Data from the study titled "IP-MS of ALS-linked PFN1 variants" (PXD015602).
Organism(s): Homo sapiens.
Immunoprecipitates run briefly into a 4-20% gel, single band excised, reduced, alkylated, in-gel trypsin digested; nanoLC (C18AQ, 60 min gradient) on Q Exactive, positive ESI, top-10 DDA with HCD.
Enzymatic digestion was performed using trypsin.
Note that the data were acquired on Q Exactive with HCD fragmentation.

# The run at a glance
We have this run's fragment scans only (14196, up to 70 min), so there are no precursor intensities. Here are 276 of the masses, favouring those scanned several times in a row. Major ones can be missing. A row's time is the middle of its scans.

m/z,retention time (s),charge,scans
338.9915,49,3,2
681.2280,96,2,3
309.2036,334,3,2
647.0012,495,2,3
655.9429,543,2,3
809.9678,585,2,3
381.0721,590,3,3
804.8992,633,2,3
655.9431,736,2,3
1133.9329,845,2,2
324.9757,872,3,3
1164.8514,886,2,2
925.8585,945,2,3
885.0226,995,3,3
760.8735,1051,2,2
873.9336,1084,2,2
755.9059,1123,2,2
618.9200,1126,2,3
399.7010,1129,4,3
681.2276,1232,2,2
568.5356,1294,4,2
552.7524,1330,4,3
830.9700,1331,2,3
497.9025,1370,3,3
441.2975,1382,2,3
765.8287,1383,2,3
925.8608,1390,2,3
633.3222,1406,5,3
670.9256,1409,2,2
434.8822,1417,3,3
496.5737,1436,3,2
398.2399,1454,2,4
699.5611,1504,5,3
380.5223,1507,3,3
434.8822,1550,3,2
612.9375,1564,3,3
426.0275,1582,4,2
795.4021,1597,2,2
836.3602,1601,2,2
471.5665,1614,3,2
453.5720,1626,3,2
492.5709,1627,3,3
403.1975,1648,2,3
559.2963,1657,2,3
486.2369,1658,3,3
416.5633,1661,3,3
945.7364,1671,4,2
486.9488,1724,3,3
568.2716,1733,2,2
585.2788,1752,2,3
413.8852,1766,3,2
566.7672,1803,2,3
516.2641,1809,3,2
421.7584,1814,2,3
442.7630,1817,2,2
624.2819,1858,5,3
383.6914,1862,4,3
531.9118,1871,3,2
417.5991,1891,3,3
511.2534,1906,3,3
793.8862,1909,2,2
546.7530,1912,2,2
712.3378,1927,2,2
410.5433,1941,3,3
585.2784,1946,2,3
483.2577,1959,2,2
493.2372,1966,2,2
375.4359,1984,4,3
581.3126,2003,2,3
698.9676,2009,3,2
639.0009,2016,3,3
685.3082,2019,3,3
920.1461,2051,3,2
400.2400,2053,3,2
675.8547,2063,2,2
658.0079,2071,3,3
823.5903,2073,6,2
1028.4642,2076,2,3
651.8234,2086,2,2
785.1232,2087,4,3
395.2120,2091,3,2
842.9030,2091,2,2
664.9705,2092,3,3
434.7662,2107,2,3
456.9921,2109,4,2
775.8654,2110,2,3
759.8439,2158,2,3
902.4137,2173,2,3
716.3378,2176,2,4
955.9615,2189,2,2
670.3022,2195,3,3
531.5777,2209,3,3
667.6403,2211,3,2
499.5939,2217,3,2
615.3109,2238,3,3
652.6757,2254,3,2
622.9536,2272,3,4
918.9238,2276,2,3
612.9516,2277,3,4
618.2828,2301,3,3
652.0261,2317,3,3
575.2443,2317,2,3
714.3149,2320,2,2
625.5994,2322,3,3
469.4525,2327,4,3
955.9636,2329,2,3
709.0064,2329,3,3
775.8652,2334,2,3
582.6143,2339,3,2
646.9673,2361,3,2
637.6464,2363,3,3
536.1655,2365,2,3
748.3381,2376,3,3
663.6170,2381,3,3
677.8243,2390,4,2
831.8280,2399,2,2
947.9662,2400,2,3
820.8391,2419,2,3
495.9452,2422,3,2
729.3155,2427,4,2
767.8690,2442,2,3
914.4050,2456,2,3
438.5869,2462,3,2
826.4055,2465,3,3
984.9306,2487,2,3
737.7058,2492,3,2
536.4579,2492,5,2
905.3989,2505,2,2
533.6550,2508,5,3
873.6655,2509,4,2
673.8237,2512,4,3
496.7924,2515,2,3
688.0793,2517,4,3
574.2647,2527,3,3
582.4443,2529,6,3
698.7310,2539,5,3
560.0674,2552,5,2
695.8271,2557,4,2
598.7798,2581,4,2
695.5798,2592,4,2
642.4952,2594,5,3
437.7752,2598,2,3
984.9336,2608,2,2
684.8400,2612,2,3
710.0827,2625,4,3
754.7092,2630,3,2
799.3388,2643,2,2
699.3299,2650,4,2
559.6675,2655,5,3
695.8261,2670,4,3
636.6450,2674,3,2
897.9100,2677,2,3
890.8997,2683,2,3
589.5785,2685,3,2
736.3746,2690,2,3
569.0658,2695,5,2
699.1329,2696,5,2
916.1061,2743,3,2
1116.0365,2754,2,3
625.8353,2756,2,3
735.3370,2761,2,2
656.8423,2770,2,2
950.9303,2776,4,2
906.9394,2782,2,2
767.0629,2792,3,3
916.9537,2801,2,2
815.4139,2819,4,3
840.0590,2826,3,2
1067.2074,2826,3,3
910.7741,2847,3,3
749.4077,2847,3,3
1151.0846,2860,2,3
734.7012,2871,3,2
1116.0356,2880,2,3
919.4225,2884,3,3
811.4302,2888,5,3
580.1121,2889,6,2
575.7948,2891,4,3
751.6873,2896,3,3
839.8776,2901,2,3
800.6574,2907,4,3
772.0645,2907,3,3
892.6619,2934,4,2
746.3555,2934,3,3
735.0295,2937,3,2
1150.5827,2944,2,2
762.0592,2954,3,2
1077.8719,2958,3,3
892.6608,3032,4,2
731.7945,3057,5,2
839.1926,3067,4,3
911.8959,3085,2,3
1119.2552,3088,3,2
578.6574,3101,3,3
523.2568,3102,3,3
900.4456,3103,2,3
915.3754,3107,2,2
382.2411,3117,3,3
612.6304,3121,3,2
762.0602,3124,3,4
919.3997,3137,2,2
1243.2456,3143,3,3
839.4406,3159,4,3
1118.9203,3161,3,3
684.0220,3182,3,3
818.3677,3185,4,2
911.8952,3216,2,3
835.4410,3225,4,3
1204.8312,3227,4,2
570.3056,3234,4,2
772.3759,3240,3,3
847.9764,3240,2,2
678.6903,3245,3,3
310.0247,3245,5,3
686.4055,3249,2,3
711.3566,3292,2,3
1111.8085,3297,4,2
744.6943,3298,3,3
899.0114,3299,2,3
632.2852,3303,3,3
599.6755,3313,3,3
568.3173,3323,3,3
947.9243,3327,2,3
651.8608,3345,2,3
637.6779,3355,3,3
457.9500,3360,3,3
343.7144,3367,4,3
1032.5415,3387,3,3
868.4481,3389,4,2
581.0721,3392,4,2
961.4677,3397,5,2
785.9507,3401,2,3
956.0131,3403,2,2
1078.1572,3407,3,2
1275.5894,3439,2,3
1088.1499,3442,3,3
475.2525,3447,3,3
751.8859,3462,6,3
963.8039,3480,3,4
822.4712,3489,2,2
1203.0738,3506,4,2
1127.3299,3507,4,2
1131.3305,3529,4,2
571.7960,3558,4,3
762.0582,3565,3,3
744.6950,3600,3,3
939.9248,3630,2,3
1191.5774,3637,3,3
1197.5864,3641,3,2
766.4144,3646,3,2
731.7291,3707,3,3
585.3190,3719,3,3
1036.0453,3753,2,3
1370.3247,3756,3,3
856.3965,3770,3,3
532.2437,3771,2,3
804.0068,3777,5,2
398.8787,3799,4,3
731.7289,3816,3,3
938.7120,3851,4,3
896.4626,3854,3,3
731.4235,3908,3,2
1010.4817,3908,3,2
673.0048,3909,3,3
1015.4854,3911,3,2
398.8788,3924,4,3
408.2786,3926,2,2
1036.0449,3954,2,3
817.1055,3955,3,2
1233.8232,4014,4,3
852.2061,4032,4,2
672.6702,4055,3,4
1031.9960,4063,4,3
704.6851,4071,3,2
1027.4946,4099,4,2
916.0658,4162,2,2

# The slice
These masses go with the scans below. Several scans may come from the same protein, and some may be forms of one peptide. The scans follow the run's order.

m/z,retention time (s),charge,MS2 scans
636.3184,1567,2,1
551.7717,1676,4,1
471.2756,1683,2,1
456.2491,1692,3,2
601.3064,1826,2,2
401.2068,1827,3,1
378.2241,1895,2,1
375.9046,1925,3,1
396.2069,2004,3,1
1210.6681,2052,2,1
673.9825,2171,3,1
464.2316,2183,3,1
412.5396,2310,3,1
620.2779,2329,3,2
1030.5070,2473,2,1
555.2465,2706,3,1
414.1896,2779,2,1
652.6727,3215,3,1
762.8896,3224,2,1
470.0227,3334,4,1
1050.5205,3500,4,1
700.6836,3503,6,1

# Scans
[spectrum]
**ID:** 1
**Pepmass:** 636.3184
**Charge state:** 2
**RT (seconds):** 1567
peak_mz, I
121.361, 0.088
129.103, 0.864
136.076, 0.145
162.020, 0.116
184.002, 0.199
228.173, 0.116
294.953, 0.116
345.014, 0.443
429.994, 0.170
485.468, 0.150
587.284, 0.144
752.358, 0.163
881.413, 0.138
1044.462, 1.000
Ion assignments:
1044.462 y8
228.173 b2
Potential peptides:
- KVASRHC[Carbamidomethyl]EER	weak, 60%
- something else	weak, 40%

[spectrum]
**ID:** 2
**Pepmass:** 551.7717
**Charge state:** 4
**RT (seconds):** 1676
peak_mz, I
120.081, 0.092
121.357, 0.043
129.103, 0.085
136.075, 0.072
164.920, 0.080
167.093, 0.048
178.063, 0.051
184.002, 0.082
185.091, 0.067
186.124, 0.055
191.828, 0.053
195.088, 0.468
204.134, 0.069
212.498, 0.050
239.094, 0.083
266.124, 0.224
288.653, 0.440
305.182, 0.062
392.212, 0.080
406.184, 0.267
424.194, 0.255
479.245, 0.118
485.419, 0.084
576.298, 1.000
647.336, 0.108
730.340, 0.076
Ion assignments:
204.134 y2
305.182 y3
392.212 y4
479.245 y5
576.298 y6
288.653 y6²⁺
647.336 y7
195.088 b2
266.124 b3
424.194 b5
129.103 y1-H2O
186.124 y2-H2O
406.184 b5-H2O
167.093 a2
185.091 internal-PS
120.081 immonium F
136.075 immonium Y
Potential peptides:
- GHASAPYFGKEEPSVAPSSTGK	strong, 90%

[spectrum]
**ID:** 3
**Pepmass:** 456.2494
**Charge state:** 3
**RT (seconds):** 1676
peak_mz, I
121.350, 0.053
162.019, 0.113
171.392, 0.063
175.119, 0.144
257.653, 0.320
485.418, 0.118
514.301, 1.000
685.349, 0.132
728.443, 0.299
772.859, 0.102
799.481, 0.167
Ion assignments:
175.119 y1
514.301 y4
257.653 y4²⁺
Potential peptides:
- NPDNRRVPLER as its M+1 isotope	weak, 50%
- something else	weak, 50%

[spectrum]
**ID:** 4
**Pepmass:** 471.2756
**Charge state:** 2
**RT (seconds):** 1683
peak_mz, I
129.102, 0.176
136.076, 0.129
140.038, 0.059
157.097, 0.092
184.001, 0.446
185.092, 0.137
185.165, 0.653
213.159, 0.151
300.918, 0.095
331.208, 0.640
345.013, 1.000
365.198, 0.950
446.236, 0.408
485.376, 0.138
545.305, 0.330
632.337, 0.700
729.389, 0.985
Ion assignments: no assignments
Potential peptides: unidentified

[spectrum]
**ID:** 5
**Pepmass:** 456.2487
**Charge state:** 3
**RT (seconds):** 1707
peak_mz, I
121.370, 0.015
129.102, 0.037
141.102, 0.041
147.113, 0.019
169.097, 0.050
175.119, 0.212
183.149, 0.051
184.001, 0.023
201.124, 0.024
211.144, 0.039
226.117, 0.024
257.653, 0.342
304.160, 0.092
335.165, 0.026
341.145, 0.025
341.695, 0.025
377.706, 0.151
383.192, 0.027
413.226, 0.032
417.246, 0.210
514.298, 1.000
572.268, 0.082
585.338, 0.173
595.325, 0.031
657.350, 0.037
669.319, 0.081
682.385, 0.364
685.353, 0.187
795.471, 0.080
Ion assignments:
175.119 y1
304.160 y2
417.246 y3
514.298 y4
257.653 y4²⁺
183.149 internal-PL-CO
211.144 internal-PL
Potential peptides:
- NPDNRRVPLER as its M+1 isotope	weak, 45%
- something else	weak, 55%

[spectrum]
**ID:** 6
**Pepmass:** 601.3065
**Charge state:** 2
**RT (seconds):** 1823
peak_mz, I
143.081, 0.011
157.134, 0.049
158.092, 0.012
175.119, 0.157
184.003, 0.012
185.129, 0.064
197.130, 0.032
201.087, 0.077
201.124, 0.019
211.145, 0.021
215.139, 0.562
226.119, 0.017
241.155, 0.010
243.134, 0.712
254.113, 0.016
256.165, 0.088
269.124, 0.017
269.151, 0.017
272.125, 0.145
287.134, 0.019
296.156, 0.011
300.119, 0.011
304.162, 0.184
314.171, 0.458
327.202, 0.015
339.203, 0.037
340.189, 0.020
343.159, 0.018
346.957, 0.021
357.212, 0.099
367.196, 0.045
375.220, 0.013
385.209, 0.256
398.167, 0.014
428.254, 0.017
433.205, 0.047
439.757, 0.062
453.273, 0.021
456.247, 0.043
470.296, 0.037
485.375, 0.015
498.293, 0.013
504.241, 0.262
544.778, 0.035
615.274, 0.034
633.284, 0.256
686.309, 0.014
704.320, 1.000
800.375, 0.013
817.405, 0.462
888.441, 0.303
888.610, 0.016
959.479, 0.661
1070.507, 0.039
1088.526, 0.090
Ion assignments:
175.119 y1
304.162 y2
433.205 y3
504.241 y4
633.284 y5
704.320 y6
817.405 y7
888.441 y8
959.479 y9
1088.526 y10
243.134 b2
314.171 b3
385.209 b4
498.293 b5
158.092 y1-NH3
287.134 y2-NH3
615.274 y5-H2O
686.309 y6-H2O
800.375 y7-NH3
1070.507 y10-H2O
367.196 b4-H2O
215.139 a2
357.212 a4
470.296 a5
143.081 internal-AA
157.134 internal-AI-CO
185.129 internal-AI
201.087 internal-EA
254.113 internal-EAA-H2O
256.165 internal-AAI
272.125 internal-EAA
327.202 internal-AAIA
Potential peptides:
- LEAAIAEAEER	very strong, 99%

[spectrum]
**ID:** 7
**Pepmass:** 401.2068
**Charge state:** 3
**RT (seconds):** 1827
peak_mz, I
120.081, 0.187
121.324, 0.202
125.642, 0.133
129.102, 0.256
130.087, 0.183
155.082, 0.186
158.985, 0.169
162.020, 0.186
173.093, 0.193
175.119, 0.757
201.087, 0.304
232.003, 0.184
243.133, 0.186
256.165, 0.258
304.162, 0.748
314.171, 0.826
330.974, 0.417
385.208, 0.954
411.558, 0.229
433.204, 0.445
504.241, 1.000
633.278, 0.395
Same neutral mass as scan 6, in a different charge state and at about the same time. The peaks in common include scan 6's b2, b3, b4, y1, y2, y3, y4 and y5.
Ion assignments:
175.119 y1
304.162 y2
433.204 y3
504.241 y4
633.278 y5
243.133 b2
314.171 b3
385.208 b4
173.093 internal-EA-CO
201.087 internal-EA
256.165 internal-AAI
Potential peptides:
- LEAAIAEAEER	very strong, 99%

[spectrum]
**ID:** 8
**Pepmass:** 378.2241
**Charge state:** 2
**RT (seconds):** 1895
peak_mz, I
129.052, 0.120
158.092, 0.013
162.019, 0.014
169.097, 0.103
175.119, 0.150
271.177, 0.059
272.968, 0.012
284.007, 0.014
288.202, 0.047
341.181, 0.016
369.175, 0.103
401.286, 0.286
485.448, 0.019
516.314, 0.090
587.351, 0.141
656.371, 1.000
Ion assignments:
175.119 y1
288.202 y2
401.286 y3
516.314 y4
587.351 y5
169.097 b2
158.092 y1-NH3
271.177 y2-NH3
Potential peptides:
- PAADILR	strong, 90%

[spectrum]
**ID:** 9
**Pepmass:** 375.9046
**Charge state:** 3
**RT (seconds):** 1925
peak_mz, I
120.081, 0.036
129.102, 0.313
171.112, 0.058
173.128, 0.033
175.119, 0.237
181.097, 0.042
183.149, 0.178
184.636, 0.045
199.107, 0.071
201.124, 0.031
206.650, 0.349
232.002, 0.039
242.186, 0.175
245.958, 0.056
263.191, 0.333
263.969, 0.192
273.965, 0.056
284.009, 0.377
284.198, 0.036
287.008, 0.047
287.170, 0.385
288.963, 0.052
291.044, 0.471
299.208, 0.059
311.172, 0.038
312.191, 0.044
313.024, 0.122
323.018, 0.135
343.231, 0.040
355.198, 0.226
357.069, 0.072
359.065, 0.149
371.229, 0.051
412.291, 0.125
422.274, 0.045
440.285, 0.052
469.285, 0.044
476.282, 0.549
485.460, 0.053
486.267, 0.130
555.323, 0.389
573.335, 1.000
Ion assignments:
175.119 y1
476.282 y4
573.335 y5
287.170 y5²⁺
242.186 b2
343.231 b3
440.285 b4
555.323 y5-H2O
422.274 b4-H2O
412.291 a4
171.112 internal-TP-CO
173.128 internal-SL-CO
181.097 internal-TP-H2O
199.107 internal-TP
201.124 internal-SL
312.191 internal-TPI
Potential peptides:
- IKTPIPTSLR	very strong, 99%

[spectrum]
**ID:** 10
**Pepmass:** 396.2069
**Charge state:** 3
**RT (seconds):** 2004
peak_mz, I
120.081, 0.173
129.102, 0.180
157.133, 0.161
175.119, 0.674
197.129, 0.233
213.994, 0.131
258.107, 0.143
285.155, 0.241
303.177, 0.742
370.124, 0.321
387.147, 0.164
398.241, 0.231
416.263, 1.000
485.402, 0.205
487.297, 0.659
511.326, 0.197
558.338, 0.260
Ion assignments:
175.119 y1
303.177 y2
416.263 y3
487.297 y4
558.338 y5
258.107 b2
387.147 b3
370.124 b3-NH3
Potential peptides:
- QEELEAALQR	very strong, 99%

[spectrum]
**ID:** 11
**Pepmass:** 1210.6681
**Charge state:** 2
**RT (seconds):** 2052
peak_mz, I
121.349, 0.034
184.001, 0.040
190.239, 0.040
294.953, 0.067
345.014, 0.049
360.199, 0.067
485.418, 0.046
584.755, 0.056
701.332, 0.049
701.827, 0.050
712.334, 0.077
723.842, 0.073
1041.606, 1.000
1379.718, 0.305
Ion assignments:
1379.718 y13
1041.606 b9
Potential peptides:
- SVEVLIRIMM[Oxidation]QLVSVAKSSEGK	weak, 55%
- something else	weak, 45%

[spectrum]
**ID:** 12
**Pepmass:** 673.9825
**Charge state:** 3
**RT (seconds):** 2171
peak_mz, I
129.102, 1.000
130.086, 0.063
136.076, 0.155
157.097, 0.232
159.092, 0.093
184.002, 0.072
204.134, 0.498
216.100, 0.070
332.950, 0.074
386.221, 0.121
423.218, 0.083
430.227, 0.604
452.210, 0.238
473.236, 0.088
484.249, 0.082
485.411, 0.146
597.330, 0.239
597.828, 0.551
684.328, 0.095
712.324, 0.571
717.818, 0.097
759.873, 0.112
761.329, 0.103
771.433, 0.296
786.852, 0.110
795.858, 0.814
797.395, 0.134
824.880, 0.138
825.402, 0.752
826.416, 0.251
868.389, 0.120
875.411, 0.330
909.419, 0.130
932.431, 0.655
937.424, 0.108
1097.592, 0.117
Ion assignments:
204.134 y2
430.227 y4
824.880 y15²⁺
875.411 y16²⁺
932.431 y17²⁺
157.097 b2
795.858 b15²⁺
937.424 b18²⁺
130.086 y1-NH3
684.328 y6-NH3
786.852 b15-H2O²⁺
129.102 a2
216.100 internal-NT
136.076 immonium Y
Potential peptides:
- GVNTGAVGSYIYDRDPEGK + a sodium ion in place of a proton (+21.982 Da) (site open)	weak, 40%
- something else	weak, 60%

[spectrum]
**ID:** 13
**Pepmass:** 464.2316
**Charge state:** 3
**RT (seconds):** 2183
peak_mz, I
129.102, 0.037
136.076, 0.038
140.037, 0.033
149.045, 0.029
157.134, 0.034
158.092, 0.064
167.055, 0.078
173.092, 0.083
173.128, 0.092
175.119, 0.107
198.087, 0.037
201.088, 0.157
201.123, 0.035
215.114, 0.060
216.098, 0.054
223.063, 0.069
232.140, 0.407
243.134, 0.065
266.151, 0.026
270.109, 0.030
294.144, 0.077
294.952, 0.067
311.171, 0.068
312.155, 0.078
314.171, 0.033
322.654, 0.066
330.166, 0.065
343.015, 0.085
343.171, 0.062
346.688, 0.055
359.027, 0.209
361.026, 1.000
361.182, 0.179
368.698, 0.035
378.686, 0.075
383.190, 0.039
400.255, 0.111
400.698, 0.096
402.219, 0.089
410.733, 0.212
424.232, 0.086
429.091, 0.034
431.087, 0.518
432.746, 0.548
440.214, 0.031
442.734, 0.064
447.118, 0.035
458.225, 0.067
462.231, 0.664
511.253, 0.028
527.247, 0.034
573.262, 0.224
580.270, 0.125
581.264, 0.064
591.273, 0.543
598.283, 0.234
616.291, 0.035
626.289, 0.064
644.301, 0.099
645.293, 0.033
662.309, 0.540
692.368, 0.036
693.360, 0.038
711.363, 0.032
Ion assignments:
175.119 y1
232.140 y2
361.182 y3
462.231 y4
591.273 y5
662.309 y6
216.098 b2
458.225 b4
616.291 b6
158.092 y1-NH3
215.114 y2-NH3
343.171 y3-H2O
573.262 y5-H2O
644.301 y6-H2O
322.654 y6-H2O²⁺
198.087 b2-H2O
311.171 b3-H2O
312.155 b3-NH3
440.214 b4-H2O
511.253 b5-H2O
598.283 b6-H2O
711.363 b7-H2O
173.092 internal-EA-CO
173.128 internal-SL-CO
201.088 internal-EA
201.123 internal-SL
243.134 internal-LE
314.171 internal-LEA
330.166 internal-SLE
Potential peptides:
- QSLEASLAETEGR	very strong, 99%

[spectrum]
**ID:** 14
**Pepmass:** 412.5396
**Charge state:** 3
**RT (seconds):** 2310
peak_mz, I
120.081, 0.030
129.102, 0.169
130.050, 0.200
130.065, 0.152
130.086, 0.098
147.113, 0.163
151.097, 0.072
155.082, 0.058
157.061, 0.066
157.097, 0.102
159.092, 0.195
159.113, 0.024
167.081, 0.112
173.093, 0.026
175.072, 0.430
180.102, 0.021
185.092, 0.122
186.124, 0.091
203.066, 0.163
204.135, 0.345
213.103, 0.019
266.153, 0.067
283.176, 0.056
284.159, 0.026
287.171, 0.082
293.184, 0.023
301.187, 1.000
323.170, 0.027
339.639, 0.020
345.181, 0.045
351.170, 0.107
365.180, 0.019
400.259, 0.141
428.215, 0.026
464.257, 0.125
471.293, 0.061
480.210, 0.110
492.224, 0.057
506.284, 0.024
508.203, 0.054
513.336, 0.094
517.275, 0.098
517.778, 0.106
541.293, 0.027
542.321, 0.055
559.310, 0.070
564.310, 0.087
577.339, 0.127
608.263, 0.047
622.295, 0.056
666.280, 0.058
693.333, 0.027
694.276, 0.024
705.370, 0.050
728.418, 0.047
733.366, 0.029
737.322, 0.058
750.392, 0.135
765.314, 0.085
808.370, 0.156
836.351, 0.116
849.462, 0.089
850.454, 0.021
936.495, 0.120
Ion assignments: no assignments
Potential peptides: unidentified

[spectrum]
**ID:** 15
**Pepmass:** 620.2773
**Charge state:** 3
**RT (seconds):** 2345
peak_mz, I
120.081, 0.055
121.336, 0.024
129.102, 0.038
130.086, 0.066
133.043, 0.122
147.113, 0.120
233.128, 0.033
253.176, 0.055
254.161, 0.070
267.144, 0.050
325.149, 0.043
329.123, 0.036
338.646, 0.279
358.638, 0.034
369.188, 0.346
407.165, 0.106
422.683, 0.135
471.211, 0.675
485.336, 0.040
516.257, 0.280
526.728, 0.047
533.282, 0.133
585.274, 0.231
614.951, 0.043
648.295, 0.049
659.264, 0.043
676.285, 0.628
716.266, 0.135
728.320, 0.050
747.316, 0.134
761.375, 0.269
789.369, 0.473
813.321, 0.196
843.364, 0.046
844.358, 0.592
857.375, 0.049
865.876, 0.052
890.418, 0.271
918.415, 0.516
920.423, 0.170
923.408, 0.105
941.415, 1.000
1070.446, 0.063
Ion assignments:
147.113 y1
813.321 y6
407.165 y6²⁺
941.415 y7
471.211 y7²⁺
325.149 b5²⁺
918.415 b8
129.102 y1-H2O
130.086 y1-NH3
923.408 y7-H2O
120.081 immonium F
133.043 immonium C(cam)
Potential peptides:
- VQHHM[Oxidation]APTKDEFDC[Carbamidomethyl]K	moderate, 80%
- something else	very weak, 20%

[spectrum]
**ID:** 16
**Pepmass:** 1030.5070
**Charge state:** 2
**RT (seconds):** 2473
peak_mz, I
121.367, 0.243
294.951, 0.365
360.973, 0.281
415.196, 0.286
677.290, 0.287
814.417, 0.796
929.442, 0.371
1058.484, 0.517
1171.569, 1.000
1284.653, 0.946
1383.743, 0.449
Ion assignments:
814.417 y8
929.442 y9
1058.484 y10
1171.569 y11
1284.653 y12
677.290 b6
415.196 internal-SNNV
Potential peptides:
- FDSNNVVLIEDNGNPVGTR	strong, 90%

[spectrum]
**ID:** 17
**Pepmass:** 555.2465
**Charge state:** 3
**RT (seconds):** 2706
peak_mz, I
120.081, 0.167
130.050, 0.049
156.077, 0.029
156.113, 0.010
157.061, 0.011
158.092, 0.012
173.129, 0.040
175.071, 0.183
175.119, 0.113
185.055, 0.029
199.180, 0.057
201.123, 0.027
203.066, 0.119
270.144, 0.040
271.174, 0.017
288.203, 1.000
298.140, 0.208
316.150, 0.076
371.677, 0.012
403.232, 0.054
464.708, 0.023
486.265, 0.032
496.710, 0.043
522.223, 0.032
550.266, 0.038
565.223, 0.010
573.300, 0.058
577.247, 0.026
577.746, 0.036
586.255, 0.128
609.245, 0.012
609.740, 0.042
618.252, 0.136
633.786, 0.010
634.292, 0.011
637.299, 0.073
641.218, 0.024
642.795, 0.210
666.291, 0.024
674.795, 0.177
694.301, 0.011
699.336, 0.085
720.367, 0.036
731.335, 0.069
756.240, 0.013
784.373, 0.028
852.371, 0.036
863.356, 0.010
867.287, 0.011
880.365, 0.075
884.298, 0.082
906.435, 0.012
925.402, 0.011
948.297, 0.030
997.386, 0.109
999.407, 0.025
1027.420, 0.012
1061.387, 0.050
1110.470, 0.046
Ion assignments:
175.119 y1
288.203 y2
403.232 y3
550.266 y4
637.299 y5
784.373 y6
618.252 y10²⁺
674.795 y11²⁺
731.335 y12²⁺
203.066 b2
316.150 b3
694.301 b6
880.365 b8
158.092 y1-NH3
271.174 y2-NH3
486.265 y4-CH4SO
573.300 y5-CH4SO
720.367 y6-CH4SO
906.435 y8-CH4SO
586.255 y10-CH4SO²⁺
609.245 y10-H2O²⁺
609.740 y10-NH3²⁺
642.795 y11-CH4SO²⁺
699.336 y12-CH4SO²⁺
185.055 b2-H2O
298.140 b3-H2O
175.071 a2
852.371 a8
173.129 internal-SL-CO
201.123 internal-SL
120.081 immonium F
Potential peptides:
- DSLLQDGEFSM[Oxidation]DLR, carrying a sodium ion in place of a proton (+21.982 Da) at an undetermined site	strong, 90%

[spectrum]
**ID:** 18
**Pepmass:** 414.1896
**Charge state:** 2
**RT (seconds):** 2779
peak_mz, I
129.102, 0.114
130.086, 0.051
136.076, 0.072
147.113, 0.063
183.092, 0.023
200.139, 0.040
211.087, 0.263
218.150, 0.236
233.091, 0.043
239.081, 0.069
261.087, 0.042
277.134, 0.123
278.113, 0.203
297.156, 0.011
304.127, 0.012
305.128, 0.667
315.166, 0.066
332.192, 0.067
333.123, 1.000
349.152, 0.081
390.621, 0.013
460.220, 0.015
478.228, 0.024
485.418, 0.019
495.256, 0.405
Ion assignments:
147.113 y1
218.150 y2
332.192 y3
495.256 y4
333.123 b3
129.102 y1-H2O
130.086 y1-NH3
200.139 y2-H2O
315.166 y3-NH3
478.228 y4-NH3
305.128 a3
278.113 internal-NY
349.152 internal-YNA
136.076 immonium Y
Potential peptides:
- AM[Oxidation]NYNAK	strong, 95%

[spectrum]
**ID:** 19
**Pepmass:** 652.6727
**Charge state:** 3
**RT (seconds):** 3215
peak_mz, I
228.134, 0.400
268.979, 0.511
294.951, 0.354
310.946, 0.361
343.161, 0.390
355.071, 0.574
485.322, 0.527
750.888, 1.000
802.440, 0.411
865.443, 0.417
Ion assignments:
802.440 y7
750.888 y13²⁺
228.134 b2
343.161 b3
Potential peptides:
- LNDLEEALQQAKEDLAR	strong, 90%

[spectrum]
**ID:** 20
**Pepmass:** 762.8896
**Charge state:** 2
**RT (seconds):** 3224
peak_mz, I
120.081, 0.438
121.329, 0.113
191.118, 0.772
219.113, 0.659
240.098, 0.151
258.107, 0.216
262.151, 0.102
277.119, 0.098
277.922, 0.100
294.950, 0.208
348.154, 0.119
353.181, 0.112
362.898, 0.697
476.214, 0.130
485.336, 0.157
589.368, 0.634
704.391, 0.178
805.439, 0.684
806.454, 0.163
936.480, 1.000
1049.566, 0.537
Ion assignments:
262.151 y2
589.368 y5
704.391 y6
805.439 y7
936.480 y8
1049.566 y9
219.113 b2
348.154 b3
476.214 b4
191.118 a2
240.098 internal-EQ-H2O
258.107 internal-EQ
277.119 internal-FE
120.081 immonium F
Potential peptides:
- AFEQLMTDLTLSR	very strong, 99%

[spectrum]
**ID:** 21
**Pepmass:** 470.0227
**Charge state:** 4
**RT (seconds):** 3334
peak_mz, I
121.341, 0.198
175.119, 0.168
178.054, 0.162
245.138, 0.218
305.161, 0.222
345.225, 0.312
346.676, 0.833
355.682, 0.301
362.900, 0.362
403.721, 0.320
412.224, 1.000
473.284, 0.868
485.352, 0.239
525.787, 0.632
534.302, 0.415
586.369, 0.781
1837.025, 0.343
Ion assignments:
175.119 y1
345.225 y3
473.284 y4
586.369 y5
305.161 b5²⁺
355.682 b6²⁺
412.224 b7²⁺
525.787 b9²⁺
346.676 b6-H2O²⁺
Potential peptides:
- RDSHLTLLNQLLQGLR	very strong, 99%

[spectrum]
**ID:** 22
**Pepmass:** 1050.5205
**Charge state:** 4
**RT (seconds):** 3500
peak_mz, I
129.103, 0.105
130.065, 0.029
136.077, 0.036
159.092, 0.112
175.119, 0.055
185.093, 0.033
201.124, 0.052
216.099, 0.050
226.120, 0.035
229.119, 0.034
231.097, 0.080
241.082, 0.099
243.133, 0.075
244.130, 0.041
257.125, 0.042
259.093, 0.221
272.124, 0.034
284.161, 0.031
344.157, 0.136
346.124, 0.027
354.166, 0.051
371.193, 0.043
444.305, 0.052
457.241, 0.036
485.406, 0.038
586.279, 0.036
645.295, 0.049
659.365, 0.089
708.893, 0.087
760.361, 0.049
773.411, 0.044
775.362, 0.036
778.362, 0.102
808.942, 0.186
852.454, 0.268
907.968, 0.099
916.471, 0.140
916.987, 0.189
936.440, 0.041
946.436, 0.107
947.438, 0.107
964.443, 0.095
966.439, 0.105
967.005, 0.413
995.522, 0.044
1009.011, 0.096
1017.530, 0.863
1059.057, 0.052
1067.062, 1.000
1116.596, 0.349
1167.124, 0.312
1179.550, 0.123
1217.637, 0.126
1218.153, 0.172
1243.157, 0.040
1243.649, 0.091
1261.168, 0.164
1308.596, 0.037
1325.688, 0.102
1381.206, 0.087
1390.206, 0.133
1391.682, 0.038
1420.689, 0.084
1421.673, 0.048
Ion assignments:
175.119 y1
444.305 y3
659.365 y12²⁺
708.893 y13²⁺
773.411 y14²⁺
808.942 y15²⁺
852.454 y16²⁺
916.471 y17²⁺
967.005 y18²⁺
1017.530 y19²⁺
1067.062 y20²⁺
1116.596 y21²⁺
1167.124 y22²⁺
1217.637 y23²⁺
1261.168 y24²⁺
1325.688 y25²⁺
1390.206 y26²⁺
259.093 b2
778.362 b6
964.443 b7
1179.550 b9
1420.689 b11
775.362 b12²⁺
1243.649 y11-NH3
907.968 y17-NH3²⁺
1009.011 y19-NH3²⁺
1381.206 y26-H2O²⁺
241.082 b2-H2O
354.166 b3-H2O
760.361 b6-H2O
946.436 b7-H2O
645.295 b10-H2O²⁺
231.097 a2
201.124 internal-TV
216.099 internal-SQ
229.119 internal-LD
243.133 internal-EL
244.130 internal-DK
257.125 internal-QQ
272.124 internal-AAE
344.157 internal-SQQ
346.124 internal-EES
371.193 internal-QIE
457.241 internal-SQQI
136.077 immonium Y
159.092 immonium W
947.438 b7-H2O iso1
Potential peptides:
- EELDKYWSQQIEESTTVVTTQSAEVGAAETTLTELRR	very strong, 99%

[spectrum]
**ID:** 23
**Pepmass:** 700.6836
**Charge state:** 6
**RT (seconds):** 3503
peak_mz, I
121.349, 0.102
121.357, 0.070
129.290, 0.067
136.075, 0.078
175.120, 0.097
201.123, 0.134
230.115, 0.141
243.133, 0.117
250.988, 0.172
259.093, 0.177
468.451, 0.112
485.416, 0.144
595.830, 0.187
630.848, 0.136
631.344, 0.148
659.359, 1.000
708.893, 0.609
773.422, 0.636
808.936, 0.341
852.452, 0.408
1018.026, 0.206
Same neutral mass as scan 22, at another charge and at about the same time. Recurring here: scan 22's b2, y1, y12²⁺, y13²⁺, y14²⁺, y15²⁺ and y16²⁺.
Ion assignments:
175.120 y1
630.848 y11²⁺
659.359 y12²⁺
708.893 y13²⁺
773.422 y14²⁺
808.936 y15²⁺
852.452 y16²⁺
259.093 b2
201.123 internal-TV
230.115 internal-TQ
243.133 internal-EL
136.075 immonium Y
631.344 y11²⁺ iso1
Potential peptides:
- EELDKYWSQQIEESTTVVTTQSAEVGAAETTLTELRR	weak, 60%
- something else	weak, 40%

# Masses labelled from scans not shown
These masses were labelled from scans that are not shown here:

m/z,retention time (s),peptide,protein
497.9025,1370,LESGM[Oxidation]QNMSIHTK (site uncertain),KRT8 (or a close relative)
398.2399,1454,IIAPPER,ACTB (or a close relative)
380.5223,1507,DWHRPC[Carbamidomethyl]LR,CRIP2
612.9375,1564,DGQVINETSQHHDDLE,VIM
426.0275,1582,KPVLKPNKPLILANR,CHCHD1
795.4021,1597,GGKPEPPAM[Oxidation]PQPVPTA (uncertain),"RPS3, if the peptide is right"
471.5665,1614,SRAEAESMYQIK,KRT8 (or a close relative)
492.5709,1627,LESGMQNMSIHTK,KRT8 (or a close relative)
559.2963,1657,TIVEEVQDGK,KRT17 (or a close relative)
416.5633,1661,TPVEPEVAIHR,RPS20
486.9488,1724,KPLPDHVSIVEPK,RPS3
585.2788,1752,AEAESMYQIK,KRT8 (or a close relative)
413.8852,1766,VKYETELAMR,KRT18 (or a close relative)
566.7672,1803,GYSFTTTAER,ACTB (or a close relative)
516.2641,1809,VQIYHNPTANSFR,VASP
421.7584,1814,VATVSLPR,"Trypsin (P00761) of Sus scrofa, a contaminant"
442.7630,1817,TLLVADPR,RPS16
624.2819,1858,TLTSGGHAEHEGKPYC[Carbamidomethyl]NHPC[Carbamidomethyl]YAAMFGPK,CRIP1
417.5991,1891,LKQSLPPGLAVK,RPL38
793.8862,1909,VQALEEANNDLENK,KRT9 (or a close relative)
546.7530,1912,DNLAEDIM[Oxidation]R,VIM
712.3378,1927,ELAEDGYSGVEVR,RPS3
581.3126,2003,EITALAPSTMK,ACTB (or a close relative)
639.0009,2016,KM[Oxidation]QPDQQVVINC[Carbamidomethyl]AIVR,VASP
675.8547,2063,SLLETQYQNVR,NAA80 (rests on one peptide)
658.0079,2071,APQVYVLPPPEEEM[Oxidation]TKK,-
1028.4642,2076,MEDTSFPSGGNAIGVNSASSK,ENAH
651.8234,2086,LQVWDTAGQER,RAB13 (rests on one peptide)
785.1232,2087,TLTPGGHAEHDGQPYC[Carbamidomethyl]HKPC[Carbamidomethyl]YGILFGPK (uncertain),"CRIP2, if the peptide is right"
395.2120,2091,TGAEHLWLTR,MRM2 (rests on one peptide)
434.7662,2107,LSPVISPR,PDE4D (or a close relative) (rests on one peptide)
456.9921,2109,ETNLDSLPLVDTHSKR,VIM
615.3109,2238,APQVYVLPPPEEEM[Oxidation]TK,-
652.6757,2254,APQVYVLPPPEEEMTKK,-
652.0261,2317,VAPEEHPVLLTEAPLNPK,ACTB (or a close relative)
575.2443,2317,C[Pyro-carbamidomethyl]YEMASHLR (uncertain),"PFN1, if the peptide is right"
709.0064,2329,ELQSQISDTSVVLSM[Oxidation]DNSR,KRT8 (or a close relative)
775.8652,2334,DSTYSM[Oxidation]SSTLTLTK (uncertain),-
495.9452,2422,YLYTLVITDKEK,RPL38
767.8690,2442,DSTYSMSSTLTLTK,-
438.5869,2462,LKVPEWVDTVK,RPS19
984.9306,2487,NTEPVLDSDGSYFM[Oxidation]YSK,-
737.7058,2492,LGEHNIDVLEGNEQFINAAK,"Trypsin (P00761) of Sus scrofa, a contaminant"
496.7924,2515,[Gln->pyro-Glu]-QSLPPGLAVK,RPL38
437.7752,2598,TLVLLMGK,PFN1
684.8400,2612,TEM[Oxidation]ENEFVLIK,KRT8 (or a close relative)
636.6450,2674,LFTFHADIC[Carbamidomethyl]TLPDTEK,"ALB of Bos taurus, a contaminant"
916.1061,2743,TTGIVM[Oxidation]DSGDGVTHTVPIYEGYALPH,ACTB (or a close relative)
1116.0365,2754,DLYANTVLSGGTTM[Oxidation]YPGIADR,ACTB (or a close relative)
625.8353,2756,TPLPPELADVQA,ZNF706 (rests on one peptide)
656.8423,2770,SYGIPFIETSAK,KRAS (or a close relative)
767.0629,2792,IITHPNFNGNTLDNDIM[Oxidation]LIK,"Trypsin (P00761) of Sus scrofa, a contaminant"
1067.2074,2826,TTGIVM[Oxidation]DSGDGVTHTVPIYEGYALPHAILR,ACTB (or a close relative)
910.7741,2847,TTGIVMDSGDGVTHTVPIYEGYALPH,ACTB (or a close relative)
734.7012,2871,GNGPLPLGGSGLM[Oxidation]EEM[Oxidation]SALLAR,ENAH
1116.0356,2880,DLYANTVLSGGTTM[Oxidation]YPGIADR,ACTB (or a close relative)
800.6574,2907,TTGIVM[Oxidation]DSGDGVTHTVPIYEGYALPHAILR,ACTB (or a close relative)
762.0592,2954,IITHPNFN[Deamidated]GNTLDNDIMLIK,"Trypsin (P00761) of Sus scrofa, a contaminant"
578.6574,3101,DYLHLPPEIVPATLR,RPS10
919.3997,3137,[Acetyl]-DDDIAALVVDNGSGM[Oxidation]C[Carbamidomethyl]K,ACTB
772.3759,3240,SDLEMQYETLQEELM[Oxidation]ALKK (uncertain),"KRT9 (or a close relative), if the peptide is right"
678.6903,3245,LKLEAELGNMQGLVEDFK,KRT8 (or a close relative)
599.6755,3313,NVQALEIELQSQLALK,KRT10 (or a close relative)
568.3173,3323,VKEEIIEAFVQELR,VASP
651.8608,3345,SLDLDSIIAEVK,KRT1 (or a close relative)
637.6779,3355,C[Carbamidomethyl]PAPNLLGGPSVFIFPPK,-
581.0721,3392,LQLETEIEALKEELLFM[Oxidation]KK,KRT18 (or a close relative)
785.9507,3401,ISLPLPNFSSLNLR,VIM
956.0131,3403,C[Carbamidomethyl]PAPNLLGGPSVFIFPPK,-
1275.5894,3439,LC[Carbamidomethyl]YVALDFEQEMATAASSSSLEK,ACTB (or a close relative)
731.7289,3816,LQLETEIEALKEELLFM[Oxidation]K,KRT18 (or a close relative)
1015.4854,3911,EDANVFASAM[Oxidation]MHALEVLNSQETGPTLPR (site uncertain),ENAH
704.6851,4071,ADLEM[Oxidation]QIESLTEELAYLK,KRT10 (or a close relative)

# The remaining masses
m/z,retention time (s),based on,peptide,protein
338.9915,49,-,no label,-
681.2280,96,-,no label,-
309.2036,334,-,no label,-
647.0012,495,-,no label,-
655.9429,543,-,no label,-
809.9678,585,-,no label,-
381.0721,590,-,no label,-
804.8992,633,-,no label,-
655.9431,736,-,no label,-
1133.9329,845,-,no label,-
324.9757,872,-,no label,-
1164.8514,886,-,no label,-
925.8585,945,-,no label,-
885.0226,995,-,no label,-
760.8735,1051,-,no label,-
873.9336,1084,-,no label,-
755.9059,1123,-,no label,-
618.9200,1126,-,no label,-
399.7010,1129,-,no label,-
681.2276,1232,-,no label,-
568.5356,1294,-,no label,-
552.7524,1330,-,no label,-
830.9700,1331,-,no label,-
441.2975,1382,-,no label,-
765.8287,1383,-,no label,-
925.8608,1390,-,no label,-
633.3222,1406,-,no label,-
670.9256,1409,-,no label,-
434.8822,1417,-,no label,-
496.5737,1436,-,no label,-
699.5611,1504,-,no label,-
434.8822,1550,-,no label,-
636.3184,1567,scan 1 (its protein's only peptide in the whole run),KVASRHC[Carbamidomethyl]EER (uncertain),"ESPL1, if the peptide is right (rests on one peptide)"
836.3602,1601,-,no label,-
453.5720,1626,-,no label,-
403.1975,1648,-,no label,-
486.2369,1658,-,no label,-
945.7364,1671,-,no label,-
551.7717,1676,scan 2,GHASAPYFGKEEPSVAPSSTGK,NDUFAF2
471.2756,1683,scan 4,no label,-
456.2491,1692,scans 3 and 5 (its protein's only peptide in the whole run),NPDNRRVPLER as its M+1 isotope (uncertain),"DIAPH2, if the peptide is right (rests on one peptide)"
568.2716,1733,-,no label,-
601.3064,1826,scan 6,LEAAIAEAEER,KRT7 (or a close relative)
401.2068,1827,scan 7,LEAAIAEAEER,KRT7 (or a close relative)
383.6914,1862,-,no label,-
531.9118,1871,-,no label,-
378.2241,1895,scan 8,PAADILR,-
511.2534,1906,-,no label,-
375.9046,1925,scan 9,IKTPIPTSLR,MRPL14
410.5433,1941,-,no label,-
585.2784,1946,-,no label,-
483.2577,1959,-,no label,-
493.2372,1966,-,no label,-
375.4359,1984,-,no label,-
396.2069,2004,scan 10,QEELEAALQR,KRT7 (or a close relative)
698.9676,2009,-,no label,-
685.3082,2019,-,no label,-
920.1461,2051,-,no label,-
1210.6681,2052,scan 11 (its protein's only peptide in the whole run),SVEVLIRIMM[Oxidation]QLVSVAKSSEGK (uncertain),"DOP1B, if the peptide is right (rests on one peptide)"
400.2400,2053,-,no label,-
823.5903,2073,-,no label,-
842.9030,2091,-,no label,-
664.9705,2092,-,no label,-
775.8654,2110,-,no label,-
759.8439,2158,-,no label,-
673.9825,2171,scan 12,"GVNTGAVGSYIYDRDPEGK, carrying a sodium ion in place of a proton (+21.982 Da) at an undetermined site (only a guess)","CRIP2, if the peptide is right"
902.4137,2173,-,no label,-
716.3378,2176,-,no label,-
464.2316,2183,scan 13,QSLEASLAETEGR,KRT10 (or a close relative)
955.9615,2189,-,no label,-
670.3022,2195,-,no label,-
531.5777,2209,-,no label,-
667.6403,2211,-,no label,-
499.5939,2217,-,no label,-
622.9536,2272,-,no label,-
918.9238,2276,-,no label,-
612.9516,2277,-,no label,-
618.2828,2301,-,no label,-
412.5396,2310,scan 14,no label,-
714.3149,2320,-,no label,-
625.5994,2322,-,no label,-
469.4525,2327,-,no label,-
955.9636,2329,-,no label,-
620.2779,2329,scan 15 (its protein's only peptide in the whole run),VQHHM[Oxidation]APTKDEFDC[Carbamidomethyl]K (uncertain),"F8, if the peptide is right (rests on one peptide)"
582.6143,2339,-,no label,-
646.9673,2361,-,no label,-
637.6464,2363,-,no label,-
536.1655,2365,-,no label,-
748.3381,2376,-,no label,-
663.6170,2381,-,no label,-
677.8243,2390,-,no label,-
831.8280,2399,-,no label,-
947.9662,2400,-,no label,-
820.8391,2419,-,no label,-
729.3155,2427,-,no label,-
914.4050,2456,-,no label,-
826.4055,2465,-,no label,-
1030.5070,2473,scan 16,FDSNNVVLIEDNGNPVGTR,MRPL14
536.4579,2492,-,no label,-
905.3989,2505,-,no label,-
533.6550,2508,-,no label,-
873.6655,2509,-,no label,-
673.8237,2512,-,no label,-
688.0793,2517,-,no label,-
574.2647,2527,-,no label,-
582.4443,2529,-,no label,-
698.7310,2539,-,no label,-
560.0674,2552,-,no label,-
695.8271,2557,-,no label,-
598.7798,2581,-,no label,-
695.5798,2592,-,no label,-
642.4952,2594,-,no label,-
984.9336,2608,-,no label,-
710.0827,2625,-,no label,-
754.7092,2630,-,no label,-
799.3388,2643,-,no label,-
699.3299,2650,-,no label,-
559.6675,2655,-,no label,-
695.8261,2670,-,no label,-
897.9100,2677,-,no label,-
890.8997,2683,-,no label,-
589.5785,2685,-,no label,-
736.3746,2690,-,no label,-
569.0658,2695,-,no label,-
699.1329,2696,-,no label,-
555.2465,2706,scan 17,DSLLQDGEFSM[Oxidation]DLR + a sodium ion in place of a proton (+21.982 Da) (site open),PFN1
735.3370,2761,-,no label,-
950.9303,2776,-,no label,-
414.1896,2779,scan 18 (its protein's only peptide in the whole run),AM[Oxidation]NYNAK,TMEM30A (rests on one peptide)
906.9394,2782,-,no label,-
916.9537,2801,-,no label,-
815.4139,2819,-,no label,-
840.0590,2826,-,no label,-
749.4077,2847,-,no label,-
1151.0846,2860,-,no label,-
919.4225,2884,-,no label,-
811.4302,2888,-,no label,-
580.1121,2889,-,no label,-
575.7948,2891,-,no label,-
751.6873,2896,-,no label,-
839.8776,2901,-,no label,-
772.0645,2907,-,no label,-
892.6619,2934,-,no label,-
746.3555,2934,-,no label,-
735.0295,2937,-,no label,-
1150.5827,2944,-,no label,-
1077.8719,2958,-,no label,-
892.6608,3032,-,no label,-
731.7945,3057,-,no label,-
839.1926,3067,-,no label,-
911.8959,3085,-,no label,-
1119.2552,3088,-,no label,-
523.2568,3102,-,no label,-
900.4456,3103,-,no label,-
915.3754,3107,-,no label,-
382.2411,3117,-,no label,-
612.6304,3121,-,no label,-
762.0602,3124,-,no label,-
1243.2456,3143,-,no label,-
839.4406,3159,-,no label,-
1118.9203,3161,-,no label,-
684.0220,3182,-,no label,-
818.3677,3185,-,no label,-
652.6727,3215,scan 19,LNDLEEALQQAKEDLAR,KRT2 (or a close relative)
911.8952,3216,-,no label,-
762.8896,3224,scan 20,AFEQLMTDLTLSR,CRTC3
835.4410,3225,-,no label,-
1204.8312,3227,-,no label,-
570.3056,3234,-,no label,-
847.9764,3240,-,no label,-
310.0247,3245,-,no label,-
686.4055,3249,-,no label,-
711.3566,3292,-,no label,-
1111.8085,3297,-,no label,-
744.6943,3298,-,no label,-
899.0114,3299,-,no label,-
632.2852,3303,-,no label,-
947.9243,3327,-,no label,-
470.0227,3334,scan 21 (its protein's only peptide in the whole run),RDSHLTLLNQLLQGLR,MRPL17 (rests on one peptide)
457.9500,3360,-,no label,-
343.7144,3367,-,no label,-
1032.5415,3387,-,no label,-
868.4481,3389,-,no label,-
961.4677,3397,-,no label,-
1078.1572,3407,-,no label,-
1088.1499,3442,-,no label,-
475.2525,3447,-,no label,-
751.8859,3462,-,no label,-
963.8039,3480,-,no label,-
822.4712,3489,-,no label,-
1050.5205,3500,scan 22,EELDKYWSQQIEESTTVVTTQSAEVGAAETTLTELRR,KRT18 (or a close relative)
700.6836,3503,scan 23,EELDKYWSQQIEESTTVVTTQSAEVGAAETTLTELRR (uncertain),"KRT18 (or a close relative), if the peptide is right"
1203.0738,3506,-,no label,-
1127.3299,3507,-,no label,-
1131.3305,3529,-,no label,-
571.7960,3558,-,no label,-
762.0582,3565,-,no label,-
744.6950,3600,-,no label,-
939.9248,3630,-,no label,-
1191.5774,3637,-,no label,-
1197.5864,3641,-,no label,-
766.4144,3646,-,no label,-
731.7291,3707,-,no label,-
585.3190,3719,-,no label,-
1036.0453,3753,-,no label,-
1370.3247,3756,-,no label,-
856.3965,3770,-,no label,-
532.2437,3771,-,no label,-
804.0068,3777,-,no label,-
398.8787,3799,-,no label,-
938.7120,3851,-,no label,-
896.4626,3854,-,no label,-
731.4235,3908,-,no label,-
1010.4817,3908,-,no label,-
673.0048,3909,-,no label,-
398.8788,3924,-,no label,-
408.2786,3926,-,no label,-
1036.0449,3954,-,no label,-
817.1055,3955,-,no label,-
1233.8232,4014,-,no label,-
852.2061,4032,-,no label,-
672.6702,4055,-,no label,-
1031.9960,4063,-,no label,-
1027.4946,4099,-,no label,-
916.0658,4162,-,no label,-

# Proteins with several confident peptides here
- Scans 6, 7 and 10: 2 peptides of Keratin, type II cytoskeletal 7 (KRT7, P08729). These scans cover residues 332-342 and 354-363 of its 469 residues.
- Scans 9 and 16: 2 peptides of Large ribosomal subunit protein uL14m (MRPL14, Q6P1L8). These scans cover residues 100-128 of its 145 residues.